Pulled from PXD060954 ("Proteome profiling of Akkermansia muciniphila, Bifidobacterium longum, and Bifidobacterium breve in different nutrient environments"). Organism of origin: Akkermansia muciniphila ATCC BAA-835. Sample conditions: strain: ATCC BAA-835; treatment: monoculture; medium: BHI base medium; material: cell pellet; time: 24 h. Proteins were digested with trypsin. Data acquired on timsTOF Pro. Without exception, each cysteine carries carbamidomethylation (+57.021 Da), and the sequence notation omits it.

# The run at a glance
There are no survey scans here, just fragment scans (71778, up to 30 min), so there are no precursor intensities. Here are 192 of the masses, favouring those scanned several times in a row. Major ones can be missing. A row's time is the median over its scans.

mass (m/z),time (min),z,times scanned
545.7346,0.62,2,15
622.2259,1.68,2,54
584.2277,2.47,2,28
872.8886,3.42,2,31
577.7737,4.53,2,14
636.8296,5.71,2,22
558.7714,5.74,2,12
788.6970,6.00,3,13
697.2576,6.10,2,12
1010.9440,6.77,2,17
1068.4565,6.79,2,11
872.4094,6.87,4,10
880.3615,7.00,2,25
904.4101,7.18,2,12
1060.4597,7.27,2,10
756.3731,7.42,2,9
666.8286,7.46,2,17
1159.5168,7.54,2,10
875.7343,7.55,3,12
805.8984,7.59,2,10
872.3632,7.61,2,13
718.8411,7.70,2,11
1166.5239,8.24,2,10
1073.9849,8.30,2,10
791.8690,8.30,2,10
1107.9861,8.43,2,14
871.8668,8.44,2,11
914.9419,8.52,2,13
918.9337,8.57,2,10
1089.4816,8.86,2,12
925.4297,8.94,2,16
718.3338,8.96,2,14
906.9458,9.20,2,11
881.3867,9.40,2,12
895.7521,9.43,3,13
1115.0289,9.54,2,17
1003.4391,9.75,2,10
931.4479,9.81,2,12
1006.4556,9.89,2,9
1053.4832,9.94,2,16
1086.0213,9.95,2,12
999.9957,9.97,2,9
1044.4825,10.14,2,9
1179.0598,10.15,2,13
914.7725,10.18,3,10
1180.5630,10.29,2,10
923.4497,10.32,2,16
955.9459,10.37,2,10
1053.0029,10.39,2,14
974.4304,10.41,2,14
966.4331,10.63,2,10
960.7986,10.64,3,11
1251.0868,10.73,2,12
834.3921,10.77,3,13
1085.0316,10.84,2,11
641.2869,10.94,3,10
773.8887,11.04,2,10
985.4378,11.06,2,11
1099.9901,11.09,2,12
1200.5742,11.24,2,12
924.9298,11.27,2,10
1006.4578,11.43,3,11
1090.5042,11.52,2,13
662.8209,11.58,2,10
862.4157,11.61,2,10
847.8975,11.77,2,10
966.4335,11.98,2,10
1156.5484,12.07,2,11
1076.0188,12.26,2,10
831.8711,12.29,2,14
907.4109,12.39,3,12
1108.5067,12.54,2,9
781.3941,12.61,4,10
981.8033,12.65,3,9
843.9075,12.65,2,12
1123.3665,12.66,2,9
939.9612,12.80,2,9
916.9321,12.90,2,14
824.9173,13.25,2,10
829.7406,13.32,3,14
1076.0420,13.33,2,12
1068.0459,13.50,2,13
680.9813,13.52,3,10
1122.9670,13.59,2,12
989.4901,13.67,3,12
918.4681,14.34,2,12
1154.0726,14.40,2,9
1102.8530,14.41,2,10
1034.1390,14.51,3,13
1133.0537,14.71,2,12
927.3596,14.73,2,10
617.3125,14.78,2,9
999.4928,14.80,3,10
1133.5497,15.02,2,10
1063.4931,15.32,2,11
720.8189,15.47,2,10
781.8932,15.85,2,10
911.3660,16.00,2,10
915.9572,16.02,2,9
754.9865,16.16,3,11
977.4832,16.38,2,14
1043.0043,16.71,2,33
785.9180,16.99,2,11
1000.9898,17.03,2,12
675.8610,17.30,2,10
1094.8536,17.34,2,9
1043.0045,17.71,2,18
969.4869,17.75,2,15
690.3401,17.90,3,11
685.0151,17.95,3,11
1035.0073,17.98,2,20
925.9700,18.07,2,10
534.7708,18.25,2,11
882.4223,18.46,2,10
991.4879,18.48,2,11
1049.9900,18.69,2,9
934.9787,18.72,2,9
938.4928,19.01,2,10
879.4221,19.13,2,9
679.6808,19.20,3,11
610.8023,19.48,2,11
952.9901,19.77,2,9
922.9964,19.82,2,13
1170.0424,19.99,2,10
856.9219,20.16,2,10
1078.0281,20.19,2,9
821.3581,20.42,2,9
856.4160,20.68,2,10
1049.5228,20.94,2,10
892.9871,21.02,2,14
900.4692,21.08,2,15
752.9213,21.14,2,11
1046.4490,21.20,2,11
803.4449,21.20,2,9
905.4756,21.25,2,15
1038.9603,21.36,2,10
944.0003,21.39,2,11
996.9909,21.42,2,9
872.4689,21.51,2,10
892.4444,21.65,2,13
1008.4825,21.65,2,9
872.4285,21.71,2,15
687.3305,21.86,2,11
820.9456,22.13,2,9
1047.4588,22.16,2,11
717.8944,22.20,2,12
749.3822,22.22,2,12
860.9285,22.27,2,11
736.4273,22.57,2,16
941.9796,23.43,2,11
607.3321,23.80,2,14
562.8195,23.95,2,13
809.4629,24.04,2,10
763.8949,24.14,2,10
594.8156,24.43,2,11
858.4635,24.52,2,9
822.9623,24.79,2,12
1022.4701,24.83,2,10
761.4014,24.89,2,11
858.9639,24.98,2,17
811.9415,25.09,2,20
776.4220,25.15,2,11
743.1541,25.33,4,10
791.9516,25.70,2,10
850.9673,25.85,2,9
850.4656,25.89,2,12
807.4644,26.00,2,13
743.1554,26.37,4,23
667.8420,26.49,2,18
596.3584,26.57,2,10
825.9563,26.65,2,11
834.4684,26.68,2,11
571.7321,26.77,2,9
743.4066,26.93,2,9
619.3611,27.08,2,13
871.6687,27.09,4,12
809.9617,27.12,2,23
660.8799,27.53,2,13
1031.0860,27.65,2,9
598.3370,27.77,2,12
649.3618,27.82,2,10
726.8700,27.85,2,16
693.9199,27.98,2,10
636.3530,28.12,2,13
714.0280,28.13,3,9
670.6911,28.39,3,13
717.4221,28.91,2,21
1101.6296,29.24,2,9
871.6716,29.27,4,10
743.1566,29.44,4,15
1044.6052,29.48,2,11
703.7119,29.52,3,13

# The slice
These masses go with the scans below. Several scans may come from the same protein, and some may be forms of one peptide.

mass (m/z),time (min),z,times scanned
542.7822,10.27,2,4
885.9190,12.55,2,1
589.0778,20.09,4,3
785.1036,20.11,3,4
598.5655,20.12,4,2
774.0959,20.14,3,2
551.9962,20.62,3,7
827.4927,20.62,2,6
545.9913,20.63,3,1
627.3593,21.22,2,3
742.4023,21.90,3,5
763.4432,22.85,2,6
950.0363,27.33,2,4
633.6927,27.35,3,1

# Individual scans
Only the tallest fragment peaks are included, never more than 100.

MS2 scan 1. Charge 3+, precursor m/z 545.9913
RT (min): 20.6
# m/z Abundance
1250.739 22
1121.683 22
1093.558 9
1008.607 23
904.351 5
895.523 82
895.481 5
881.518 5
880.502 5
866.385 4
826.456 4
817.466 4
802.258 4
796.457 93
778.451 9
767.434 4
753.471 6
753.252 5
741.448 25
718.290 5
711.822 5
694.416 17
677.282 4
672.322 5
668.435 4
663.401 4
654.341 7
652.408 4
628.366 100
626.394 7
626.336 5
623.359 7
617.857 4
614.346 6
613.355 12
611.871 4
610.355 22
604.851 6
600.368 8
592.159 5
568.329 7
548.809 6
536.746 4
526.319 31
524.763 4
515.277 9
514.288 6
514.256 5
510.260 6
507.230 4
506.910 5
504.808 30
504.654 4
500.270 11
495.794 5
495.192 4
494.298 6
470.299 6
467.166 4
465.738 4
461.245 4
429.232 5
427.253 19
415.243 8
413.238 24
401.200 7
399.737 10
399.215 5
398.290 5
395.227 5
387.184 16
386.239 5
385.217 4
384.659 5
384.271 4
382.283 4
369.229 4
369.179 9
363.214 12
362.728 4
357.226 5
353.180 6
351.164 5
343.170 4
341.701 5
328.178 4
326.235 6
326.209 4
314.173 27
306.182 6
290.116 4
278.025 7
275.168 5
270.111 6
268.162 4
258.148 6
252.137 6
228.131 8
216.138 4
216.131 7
Best hit: KLVEGTPAVILEAVS[Dehydrated]K (high)
From: Large ribosomal subunit protein bL12 (rplL, B2UQY3)
Ion assignments:
- y2, 216.131
- y4, 386.239
- y5, 515.277
- y5(2+), 258.148
- y7, 741.448
- b4, 470.299
- b6, 628.366
- b7(2+), 363.214
- b8, 796.457
- b9, 895.523
- b10, 1008.607
- b10(2+), 504.808
- b11, 1121.683
- b12, 1250.739
- b6-18, 610.355
- b8-18, 778.451
- b10-18(2+), 495.794
- a6, 600.368
- int(LEA), 314.173
- int(EAVS[Dehydrated]), 369.179
- int(VEGT), 387.184
- int(LEAV), 413.238
- int(ILEA), 427.253

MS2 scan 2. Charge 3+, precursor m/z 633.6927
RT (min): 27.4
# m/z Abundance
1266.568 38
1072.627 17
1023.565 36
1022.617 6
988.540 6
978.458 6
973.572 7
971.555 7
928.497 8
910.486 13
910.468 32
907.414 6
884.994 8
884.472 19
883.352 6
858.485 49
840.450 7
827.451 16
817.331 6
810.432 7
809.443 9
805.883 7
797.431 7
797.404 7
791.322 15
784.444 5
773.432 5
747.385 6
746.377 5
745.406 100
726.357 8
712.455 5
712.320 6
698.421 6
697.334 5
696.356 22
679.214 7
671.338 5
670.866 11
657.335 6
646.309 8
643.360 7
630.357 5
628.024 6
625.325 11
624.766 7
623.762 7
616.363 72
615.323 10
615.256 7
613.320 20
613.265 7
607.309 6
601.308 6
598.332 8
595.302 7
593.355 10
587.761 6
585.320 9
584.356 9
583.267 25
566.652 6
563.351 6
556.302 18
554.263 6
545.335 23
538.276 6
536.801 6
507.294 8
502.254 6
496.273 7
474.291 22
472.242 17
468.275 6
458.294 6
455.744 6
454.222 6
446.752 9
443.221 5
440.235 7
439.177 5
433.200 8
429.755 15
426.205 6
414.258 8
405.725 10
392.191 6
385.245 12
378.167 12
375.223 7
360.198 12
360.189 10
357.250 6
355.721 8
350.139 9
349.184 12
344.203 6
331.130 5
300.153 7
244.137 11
Best hit: IAEELGTLTILEAADLVK (very high)
From: Large ribosomal subunit protein bL12 (rplL, B2UQY3)
Ion assignments:
- y4, 474.291
- y5, 545.335
- y6, 616.363
- y7, 745.406
- y8, 858.485
- y8(2+), 429.755
- y10, 1072.627
- y11(2+), 593.355
- b4, 443.221
- b5, 556.302
- b6, 613.320
- b8, 827.451
- b9, 928.497
- y11-18(2+), 584.356
- y15-18(2+), 784.444
- y17-17(2+), 884.994
- b6-18, 595.302
- b7-18, 696.356
- b8-18, 809.443
- b9-18, 910.486
- b10-18, 1023.565
- a6, 585.320
- precursor-17(3+), 628.024
- int(LGTL), 385.245

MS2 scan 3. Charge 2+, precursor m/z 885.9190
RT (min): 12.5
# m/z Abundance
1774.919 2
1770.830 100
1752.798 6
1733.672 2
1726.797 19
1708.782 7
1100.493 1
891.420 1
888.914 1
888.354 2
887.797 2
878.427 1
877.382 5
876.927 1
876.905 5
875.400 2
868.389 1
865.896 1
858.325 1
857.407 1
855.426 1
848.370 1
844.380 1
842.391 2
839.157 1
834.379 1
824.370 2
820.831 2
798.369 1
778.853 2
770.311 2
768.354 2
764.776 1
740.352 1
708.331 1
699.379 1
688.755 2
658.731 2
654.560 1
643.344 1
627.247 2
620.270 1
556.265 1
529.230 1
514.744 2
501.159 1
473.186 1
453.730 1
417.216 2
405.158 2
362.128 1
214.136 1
Best hit: unidentified

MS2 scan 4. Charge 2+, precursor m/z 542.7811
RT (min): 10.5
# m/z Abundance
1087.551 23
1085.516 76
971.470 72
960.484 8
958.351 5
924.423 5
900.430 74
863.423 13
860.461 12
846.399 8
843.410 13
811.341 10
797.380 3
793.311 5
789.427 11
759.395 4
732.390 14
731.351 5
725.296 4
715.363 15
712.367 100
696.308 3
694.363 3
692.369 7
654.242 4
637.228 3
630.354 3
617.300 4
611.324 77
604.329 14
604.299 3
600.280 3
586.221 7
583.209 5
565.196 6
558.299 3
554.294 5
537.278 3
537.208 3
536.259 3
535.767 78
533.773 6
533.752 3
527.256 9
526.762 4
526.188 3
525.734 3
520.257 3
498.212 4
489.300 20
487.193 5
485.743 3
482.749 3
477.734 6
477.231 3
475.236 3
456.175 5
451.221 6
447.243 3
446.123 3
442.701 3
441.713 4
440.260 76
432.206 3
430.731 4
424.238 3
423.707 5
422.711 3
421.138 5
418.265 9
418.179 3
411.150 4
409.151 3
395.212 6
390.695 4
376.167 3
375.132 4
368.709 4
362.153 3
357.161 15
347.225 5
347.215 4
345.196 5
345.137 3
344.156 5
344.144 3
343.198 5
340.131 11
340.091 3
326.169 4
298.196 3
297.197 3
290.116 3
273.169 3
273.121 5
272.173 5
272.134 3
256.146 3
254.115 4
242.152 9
Best hit: IAGMTGNPAPR (very high)
From: Nicotinate-nucleotide--dimethylbenzimidazole phosphoribosyltransferase (cobT, B2UM55)
Ion assignments:
- y2, 272.173
- y4, 440.260
- y5, 554.294
- y6, 611.324
- y7, 712.367
- y8, 843.410
- y9, 900.430
- y10, 971.470
- b3, 242.152
- y5-17, 537.278
- y7-18, 694.363
- y9-18(2+), 441.713
- y10-18(2+), 477.231
- precursor-18(2+), 533.773
- int(GMT), 290.116

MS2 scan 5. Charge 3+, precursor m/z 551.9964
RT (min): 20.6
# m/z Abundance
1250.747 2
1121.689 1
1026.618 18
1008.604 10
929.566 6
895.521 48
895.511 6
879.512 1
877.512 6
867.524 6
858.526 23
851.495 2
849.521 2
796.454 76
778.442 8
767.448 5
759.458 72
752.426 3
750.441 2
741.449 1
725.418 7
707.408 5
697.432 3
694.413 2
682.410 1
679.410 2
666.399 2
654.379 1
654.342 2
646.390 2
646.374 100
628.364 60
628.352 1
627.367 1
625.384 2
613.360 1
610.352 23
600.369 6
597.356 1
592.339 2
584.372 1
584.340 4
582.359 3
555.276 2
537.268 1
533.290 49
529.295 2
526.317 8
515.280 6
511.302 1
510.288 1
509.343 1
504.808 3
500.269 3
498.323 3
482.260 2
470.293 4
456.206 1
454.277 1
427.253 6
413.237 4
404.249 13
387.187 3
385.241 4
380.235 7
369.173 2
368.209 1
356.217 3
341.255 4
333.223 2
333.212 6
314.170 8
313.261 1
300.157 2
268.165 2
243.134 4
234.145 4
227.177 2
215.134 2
Against scan 1, this peptide measures about 18.02 Da heavier. Recurring here: scan 1's b4, b6, b8, b9, b10, b10(2+) and b11. Shifted by that mass: scan 1's y2 to 234.145, y4 to 404.249, y5 to 533.290, y7 to 759.458.
Best hit: KLVEGTPAVILEAVSK (very high)
From: Large ribosomal subunit protein bL12 (rplL, B2UQY3)
Ion assignments:
- y2, 234.145
- y3, 333.212
- y4, 404.249
- y5, 533.290
- y6, 646.374
- y7, 759.458
- y7(2+), 380.235
- y8, 858.526
- y9, 929.566
- y10, 1026.618
- b3, 341.255
- b4, 470.293
- b6, 628.364
- b7, 725.418
- b8, 796.454
- b9, 895.521
- b10, 1008.604
- b10(2+), 504.808
- b11, 1121.689
- y5-18, 515.280
- y7-18, 741.449
- y12-17(2+), 584.340
- b5-17, 510.288
- b6-18, 610.352
- b7-18, 707.408
- b8-18, 778.442
- b9-18, 877.512
- a3, 313.261
- a6, 600.369
- a9, 867.524
- int(IL), 227.177
- int(LE), 243.134
- int(PAV), 268.165
- int(EAV), 300.157
- int(LEA), 314.170
- int(ILE), 356.217
- int(VEGT), 387.187
- int(LEAV), 413.237
- int(ILEA), 427.253

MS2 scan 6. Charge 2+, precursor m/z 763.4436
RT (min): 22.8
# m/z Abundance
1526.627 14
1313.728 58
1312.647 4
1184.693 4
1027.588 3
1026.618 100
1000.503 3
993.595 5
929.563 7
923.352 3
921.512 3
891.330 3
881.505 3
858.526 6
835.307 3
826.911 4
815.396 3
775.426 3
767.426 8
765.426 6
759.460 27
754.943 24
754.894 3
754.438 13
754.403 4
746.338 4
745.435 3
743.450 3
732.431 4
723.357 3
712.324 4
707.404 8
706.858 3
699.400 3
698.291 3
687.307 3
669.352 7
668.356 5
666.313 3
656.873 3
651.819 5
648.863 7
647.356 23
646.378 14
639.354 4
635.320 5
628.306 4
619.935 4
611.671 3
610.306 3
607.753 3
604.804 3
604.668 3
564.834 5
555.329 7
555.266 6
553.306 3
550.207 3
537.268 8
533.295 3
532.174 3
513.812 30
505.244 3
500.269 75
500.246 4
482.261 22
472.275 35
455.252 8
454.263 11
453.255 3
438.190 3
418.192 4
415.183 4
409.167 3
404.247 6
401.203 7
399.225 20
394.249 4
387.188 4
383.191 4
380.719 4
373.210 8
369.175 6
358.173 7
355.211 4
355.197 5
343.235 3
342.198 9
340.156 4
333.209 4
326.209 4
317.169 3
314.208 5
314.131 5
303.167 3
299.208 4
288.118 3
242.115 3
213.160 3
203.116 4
Relative to scan 5, this peptide measures about 128.09 Da lighter. Shared peaks include that scan's y3, y4, y5, y6, y7, y8, y9 and y10. Moved by the same mass: scan 5's b3 to 213.160 (b2 here), b4 to 342.198 (b3 here), b6 to 500.269 (b5 here), b8 to 668.356 (b7 here), b9 to 767.426 (b8 here).
Best hit: LVEGTPAVILEAVSK (very high)
From: Large ribosomal subunit protein bL12 (rplL, B2UQY3)
Ion assignments:
- y3, 333.209
- y4, 404.247
- y5, 533.295
- y6, 646.378
- y7, 759.460
- y8, 858.526
- y9, 929.563
- y10, 1026.618
- y10(2+), 513.812
- y12, 1184.693
- y13, 1313.728
- b2, 213.160
- b3, 342.198
- b4, 399.225
- b5, 500.269
- b7, 668.356
- b8, 767.426
- b10, 993.595
- y11-18(2+), 555.329
- y13-17(2+), 648.863
- b5-18, 482.261
- a3, 314.208
- a5, 472.275
- precursor-18(2+), 754.438
- precursor-17(2+), 754.943
- int(EGT), 288.118
- int(VEGT), 387.188

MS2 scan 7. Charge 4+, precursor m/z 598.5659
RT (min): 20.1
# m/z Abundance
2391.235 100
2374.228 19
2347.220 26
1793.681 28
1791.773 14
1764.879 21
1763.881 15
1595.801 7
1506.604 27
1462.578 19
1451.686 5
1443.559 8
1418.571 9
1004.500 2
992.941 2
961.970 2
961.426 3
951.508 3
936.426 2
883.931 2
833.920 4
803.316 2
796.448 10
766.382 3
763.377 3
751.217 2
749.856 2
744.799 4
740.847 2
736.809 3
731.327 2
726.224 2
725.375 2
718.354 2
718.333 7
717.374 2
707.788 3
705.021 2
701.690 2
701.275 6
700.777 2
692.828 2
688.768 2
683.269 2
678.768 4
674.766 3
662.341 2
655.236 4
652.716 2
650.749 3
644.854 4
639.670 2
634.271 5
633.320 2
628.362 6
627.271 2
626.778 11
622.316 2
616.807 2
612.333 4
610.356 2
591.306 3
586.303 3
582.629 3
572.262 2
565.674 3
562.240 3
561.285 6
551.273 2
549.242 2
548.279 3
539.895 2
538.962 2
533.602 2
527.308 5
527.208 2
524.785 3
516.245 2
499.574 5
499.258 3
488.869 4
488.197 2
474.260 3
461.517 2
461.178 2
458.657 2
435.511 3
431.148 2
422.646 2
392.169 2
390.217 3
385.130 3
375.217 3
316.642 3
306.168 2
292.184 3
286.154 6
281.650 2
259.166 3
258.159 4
Best hit: KLVEGTPAVILEAVSKDEANAAK with a calcium ion in place of two protons (+37.947 Da) (unlocalised) (low)
From: Large ribosomal subunit protein bL12 (rplL, B2UQY3), if the peptide is right
Ion assignments:
- y5, 474.260
- y7, 718.333
- y14(3+), 499.574
- y15, 1595.801
- y16(2+), 833.920
- y17, 1763.881
- y18(3+), 622.316
- b5, 527.308
- b6, 628.362
- b8, 796.448
- b12(2+), 644.854
- b20(3+), 701.690
- b21(3+), 725.375
- y12-18(2+), 626.778
- y12-17(2+), 627.271
- b6-18, 610.356
- b6-17(2+), 306.168
- b8-17(2+), 390.217
- precursor, 2391.235
- y17 13C, 1764.879

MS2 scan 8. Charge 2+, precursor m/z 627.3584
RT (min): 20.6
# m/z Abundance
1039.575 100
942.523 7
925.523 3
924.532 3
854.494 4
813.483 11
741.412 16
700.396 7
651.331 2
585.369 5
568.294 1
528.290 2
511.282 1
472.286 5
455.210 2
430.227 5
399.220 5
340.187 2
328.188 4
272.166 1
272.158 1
Best hit: TLPELDITVPR (very high)
From: Nicotinate-nucleotide--dimethylbenzimidazole phosphoribosyltransferase (cobT, B2UM55)
Ion assignments:
- y4, 472.286
- y5, 585.369
- y6, 700.396
- y7, 813.483
- y8, 942.523
- y9, 1039.575
- y9-18(2+), 511.282
- b6-18, 651.331
- int(LPE), 340.187
- int(PELD), 455.210
- int(PELDI), 568.294
Probable co-eluting peptide: DVLAIPTIPGEK (2+), giving b3 328.188, b4 399.220, y4 430.227, y7 741.412, y8 854.494

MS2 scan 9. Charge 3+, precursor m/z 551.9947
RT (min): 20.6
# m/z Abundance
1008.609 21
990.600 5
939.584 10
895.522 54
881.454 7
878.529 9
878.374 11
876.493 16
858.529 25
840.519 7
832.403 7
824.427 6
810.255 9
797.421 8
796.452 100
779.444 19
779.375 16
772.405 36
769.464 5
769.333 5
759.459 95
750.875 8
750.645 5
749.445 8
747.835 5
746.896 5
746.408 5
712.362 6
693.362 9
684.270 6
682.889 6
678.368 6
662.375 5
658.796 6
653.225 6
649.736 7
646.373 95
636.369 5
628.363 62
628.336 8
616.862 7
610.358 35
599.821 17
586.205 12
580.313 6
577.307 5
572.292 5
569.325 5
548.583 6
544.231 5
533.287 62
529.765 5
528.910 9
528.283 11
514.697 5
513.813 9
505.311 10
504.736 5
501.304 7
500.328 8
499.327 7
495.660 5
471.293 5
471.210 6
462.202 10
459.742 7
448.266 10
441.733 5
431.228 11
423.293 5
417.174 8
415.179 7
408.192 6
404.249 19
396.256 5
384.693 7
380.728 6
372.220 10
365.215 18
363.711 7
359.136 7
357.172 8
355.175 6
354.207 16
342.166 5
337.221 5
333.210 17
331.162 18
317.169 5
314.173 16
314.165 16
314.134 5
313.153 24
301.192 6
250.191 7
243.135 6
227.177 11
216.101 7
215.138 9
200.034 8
Same precursor as scan 5 and at about the same time. Recurring here: that scan's b9, b10, y3, y4, y5, y6, y7 and y8.
Best hit: KLVEGTPAVILEAVSK (high)
From: Large ribosomal subunit protein bL12 (rplL, B2UQY3)
Ion assignments:
- y3, 333.210
- y4, 404.249
- y5, 533.287
- y6, 646.373
- y7, 759.459
- y8, 858.529
- y10(2+), 513.813
- b6, 628.363
- b8, 796.452
- b9, 895.522
- b9(2+), 448.266
- b10, 1008.609
- y8-18, 840.519
- b6-18, 610.358
- b7-18(2+), 354.207
- b10-18, 990.600
- b12-18(2+), 616.862
- int(LE-28), 215.138
- int(IL), 227.177
- int(LE), 243.135

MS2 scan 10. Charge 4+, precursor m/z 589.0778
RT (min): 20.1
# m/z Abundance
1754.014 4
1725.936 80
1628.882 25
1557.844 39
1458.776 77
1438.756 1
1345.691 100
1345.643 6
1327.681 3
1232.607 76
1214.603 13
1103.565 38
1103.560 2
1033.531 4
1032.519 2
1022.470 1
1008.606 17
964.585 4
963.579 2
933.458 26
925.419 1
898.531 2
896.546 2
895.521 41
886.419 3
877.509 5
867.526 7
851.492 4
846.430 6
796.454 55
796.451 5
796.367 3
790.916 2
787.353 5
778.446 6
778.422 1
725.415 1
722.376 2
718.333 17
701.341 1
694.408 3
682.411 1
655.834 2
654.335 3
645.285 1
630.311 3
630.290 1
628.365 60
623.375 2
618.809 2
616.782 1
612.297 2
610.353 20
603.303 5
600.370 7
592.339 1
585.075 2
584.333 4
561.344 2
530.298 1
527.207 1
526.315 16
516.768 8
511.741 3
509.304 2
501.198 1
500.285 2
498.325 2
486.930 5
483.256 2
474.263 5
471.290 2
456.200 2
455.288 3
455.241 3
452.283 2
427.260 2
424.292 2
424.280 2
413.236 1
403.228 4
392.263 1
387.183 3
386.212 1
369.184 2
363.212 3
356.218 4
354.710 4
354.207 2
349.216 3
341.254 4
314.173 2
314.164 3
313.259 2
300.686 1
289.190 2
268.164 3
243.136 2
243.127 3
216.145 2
Relative to scan 5, the neutral mass is about 699.31 Da heavier. Shared peaks include scan 5's b3, b6, b7, b8, b9 and b10. Moved by the same mass: scan 5's y2 to 933.458 (y9 here), y3 to 1032.519 (y10 here), y4 to 1103.565 (y11 here), y5 to 1232.607 (y12 here), y6 to 1345.691 (y13 here).
Best hit: KLVEGTPAVILEAVSKDEANAAK (very high)
From: Large ribosomal subunit protein bL12 (rplL, B2UQY3)
Ion assignments:
- y3, 289.190
- y4, 403.228
- y5, 474.263
- y6, 603.303
- y7, 718.333
- y8, 846.430
- y9, 933.458
- y10, 1032.519
- y10(2+), 516.768
- y11, 1103.565
- y12, 1232.607
- y13, 1345.691
- y14, 1458.776
- y14(3+), 486.930
- y15, 1557.844
- y16, 1628.882
- y17, 1725.936
- b3, 341.254
- b6, 628.365
- b7, 725.415
- b7(2+), 363.212
- b8, 796.454
- b9, 895.521
- b10, 1008.606
- b11(2+), 561.344
- b17(3+), 584.333
- y12-18, 1214.603
- y13-18, 1327.681
- b4-18, 452.283
- b5-18, 509.304
- b6-18, 610.353
- b7-18(2+), 354.207
- b8-18, 778.446
- b9-18, 877.509
- a3, 313.259
- a6, 600.370
- a9, 867.526
- int(PAV), 268.164
- int(ILE), 356.218
- int(VEGT), 387.183
- int(LEAV), 413.236
- int(VILE), 455.288
- int(PAVILE), 623.375

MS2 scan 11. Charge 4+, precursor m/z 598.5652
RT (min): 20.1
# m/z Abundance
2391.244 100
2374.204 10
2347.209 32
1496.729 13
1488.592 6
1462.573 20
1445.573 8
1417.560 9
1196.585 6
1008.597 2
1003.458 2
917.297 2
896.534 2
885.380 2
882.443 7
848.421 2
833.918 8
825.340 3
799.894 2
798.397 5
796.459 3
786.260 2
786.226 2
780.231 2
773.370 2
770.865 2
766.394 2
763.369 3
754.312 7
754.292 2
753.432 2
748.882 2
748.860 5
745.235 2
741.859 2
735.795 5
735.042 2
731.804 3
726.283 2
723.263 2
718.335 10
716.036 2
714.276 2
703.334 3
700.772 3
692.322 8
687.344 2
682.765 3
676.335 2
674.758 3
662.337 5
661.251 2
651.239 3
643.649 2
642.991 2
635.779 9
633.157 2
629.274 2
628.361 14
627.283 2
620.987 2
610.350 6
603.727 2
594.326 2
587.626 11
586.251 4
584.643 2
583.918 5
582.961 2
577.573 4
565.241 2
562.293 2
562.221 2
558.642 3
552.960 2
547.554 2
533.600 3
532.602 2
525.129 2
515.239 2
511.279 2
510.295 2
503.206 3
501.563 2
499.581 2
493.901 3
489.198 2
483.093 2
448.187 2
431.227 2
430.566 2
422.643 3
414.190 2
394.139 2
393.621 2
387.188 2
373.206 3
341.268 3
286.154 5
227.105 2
Best hit: KLVEGTPAVILEAVSKDEANAAK, carrying a calcium ion in place of two protons (+37.947 Da) at an undetermined site (low)
From: Large ribosomal subunit protein bL12 (rplL, B2UQY3), if the peptide is right
Ion assignments:
- y7, 718.335
- y12(2+), 635.779
- y13(2+), 692.322
- y14, 1496.729
- y14(2+), 748.860
- y14(3+), 499.581
- y15(2+), 798.397
- y15(3+), 532.602
- y16(2+), 833.918
- y17(2+), 882.443
- b6, 628.361
- b8, 796.459
- b10, 1008.597
- b16(3+), 558.642
- b5-17, 510.295
- b6-18, 610.350
- precursor, 2391.244
- int(VEGT), 387.188

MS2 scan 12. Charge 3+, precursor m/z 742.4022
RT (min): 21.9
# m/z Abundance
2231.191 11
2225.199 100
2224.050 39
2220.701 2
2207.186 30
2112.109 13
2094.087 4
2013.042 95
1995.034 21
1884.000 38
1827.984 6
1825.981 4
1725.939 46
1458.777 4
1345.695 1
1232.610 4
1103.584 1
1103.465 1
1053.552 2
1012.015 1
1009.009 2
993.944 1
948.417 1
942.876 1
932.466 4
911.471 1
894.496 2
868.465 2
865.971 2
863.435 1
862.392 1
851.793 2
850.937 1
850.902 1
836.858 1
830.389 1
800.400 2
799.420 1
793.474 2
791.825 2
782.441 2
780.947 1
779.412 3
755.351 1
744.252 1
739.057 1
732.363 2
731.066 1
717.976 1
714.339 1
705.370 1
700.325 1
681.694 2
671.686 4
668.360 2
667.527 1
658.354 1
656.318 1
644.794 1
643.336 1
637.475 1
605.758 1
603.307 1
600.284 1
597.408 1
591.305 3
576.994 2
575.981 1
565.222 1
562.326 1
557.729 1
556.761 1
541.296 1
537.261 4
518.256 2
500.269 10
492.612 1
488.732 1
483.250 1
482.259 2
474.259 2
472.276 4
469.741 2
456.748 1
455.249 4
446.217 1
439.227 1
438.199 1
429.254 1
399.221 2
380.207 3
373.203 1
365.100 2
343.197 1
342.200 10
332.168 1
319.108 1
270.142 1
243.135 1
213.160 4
Relative to scan 10, this peptide measures about 128.10 Da lighter. Shared peaks include scan 10's y5, y6, y11, y12, y13, y14 and y17. Moved by the same mass: scan 10's b3 to 213.160 (b2 here), b6 to 500.269 (b5 here), b8 to 668.360 (b7 here).
Best hit: LVEGTPAVILEAVSKDEANAAK (very high)
From: Large ribosomal subunit protein bL12 (rplL, B2UQY3)
Ion assignments:
- y5, 474.259
- y6, 603.307
- y11, 1103.584
- y12, 1232.610
- y13, 1345.695
- y14, 1458.777
- y15(2+), 779.412
- y17, 1725.939
- y19, 1884.000
- y20, 2013.042
- y20(3+), 671.686
- y21, 2112.109
- b2, 213.160
- b3, 342.200
- b4, 399.221
- b5, 500.269
- b7, 668.360
- y7-18, 700.325
- y20-18, 1995.034
- y21-18, 2094.087
- b5-18, 482.259
- a5, 472.276
- precursor, 2225.199
- int(LE), 243.135
- int(TPA), 270.142

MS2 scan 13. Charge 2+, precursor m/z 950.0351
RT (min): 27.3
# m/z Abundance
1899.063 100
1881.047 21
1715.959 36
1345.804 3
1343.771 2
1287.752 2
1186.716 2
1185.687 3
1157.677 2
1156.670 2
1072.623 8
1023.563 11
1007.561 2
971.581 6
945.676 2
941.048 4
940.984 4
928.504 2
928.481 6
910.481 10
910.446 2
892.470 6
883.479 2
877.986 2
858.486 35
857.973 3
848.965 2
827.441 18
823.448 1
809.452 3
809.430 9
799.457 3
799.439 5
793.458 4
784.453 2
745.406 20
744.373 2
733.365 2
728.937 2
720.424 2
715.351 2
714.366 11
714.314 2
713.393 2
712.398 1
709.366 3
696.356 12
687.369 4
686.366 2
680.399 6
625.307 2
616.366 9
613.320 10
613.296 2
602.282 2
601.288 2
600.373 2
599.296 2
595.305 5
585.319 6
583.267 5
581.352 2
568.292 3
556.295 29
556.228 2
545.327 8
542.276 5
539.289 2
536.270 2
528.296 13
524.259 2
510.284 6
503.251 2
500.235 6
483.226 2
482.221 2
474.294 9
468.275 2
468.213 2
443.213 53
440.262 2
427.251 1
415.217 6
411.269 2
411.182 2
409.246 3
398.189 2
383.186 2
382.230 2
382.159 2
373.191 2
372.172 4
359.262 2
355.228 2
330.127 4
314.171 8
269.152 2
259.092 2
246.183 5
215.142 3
The same neutral mass as scan 2, at another charge and at about the same time. The peaks in common include that scan's b8, b9, y4, y5, y6, y7, y8 and y10.
Best hit: IAEELGTLTILEAADLVK (very high)
From: Large ribosomal subunit protein bL12 (rplL, B2UQY3)
Ion assignments:
- y2, 246.183
- y3, 359.262
- y4, 474.294
- y5, 545.327
- y6, 616.366
- y7, 745.406
- y8, 858.486
- y9, 971.581
- y10, 1072.623
- y11, 1185.687
- y13, 1343.771
- y14(2+), 728.937
- y15(2+), 793.458
- y16(2+), 857.973
- b3, 314.171
- b4, 443.213
- b5, 556.295
- b6, 613.320
- b7, 714.366
- b8, 827.441
- b9, 928.504
- y5-17, 528.296
- y14-17(2+), 720.424
- y15-18(2+), 784.453
- y16-18(2+), 848.965
- b6-18, 595.305
- b7-18, 696.356
- b8-18, 809.430
- b9-18, 910.481
- b10-18, 1023.563
- a4, 415.217
- a8, 799.457
- precursor-18(2+), 941.048
- precursor, 1899.063
- int(EE), 259.092
- int(AEE), 330.127

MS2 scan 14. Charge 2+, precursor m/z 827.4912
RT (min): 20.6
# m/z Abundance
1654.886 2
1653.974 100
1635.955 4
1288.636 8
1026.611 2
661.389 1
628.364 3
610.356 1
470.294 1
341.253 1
Same neutral mass as scan 5, at another charge and at about the same time. Shared peaks include scan 5's b3, b4, b6 and y10.
Best hit: KLVEGTPAVILEAVSK (high)
From: Large ribosomal subunit protein bL12 (rplL, B2UQY3)
Ion assignments:
- y10, 1026.611
- b3, 341.253
- b4, 470.294
- b6, 628.364
- b13(2+), 661.389
- b6-18, 610.356
- precursor, 1653.974

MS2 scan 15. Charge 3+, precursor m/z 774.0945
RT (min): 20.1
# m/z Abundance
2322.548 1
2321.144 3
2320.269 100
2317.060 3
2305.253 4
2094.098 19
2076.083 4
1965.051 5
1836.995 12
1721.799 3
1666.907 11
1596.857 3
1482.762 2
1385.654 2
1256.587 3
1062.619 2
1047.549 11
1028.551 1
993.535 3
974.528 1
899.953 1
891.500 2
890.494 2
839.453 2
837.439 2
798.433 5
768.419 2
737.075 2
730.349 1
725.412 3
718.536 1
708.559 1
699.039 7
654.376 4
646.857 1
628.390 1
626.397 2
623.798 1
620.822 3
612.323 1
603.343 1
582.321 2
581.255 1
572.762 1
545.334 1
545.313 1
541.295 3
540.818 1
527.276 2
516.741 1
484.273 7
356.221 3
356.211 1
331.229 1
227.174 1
Best hit: LIEQGIALNKPDPSDAIDVLAK (very high)
From: Nicotinate-nucleotide--dimethylbenzimidazole phosphoribosyltransferase (cobT, B2UM55)
Ion assignments:
- y3, 331.229
- y5, 545.334
- y10, 1028.551
- y12(2+), 620.822
- y14, 1482.762
- y15(2+), 798.433
- y16, 1666.907
- y17(2+), 890.494
- y18, 1836.995
- y19, 1965.051
- y20, 2094.098
- y20(2+), 1047.549
- b2, 227.174
- b3, 356.221
- b4, 484.273
- b5, 541.295
- b6, 654.376
- b7, 725.412
- b10(2+), 540.818
- b12(2+), 646.857
- y19-17(2+), 974.528
- y20-18, 2076.083
- b10-18, 1062.619
- precursor-17(3+), 768.419
- precursor, 2320.269

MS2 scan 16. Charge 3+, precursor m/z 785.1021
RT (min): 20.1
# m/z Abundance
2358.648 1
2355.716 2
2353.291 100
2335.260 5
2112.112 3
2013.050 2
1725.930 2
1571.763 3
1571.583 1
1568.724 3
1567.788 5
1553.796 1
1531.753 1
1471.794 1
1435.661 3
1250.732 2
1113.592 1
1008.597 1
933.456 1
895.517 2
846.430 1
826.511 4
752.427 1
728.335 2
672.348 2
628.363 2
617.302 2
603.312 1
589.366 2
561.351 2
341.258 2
Same neutral mass as scan 10, at another charge and at about the same time. The peaks in common include that scan's b6, b9, b10, b11(2+), y6, y8, y9 and y17.
Best hit: KLVEGTPAVILEAVSKDEANAAK (high)
From: Large ribosomal subunit protein bL12 (rplL, B2UQY3)
Ion assignments:
- y6, 603.312
- y8, 846.430
- y9, 933.456
- y17, 1725.930
- y20, 2013.050
- y21, 2112.112
- b3, 341.258
- b6, 628.363
- b9, 895.517
- b10, 1008.597
- b11(2+), 561.351
- b12, 1250.732
- precursor, 2353.291

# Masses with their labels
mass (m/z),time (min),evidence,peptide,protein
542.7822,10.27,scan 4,IAGMTGNPAPR,cobT
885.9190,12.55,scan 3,unknown,-
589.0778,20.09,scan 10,KLVEGTPAVILEAVSKDEANAAK,rplL
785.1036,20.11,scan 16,KLVEGTPAVILEAVSKDEANAAK,rplL
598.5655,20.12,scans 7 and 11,KLVEGTPAVILEAVSKDEANAAK with a calcium ion in place of two protons (+37.947 Da); the site is not settled (only a guess),"rplL, if the peptide is right"
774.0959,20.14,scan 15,LIEQGIALNKPDPSDAIDVLAK,cobT
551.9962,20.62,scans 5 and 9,KLVEGTPAVILEAVSK,rplL
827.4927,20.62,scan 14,KLVEGTPAVILEAVSK,rplL
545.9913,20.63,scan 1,KLVEGTPAVILEAVS[Dehydrated]K,rplL
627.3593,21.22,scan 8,TLPELDITVPR,cobT
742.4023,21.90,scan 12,LVEGTPAVILEAVSKDEANAAK,rplL
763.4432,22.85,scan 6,LVEGTPAVILEAVSK,rplL
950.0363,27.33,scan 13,IAEELGTLTILEAADLVK,rplL
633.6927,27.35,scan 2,IAEELGTLTILEAADLVK,rplL

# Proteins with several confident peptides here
- Scans 1, 2, 5, 6, 9, 10, 12, 13, 14 and 16: 5 peptides of Large ribosomal subunit protein bL12 (rplL, B2UQY3). These scans cover residues 7-24 and 89-111 of its 124 residues. Scans 7 and 11 may belong here too.
- Scans 4, 8 and 15: 3 peptides of Nicotinate-nucleotide--dimethylbenzimidazole phosphoribosyltransferase (cobT, B2UM55). These scans cover residues 41-51, 212-233 and 336-346 of its 346 residues.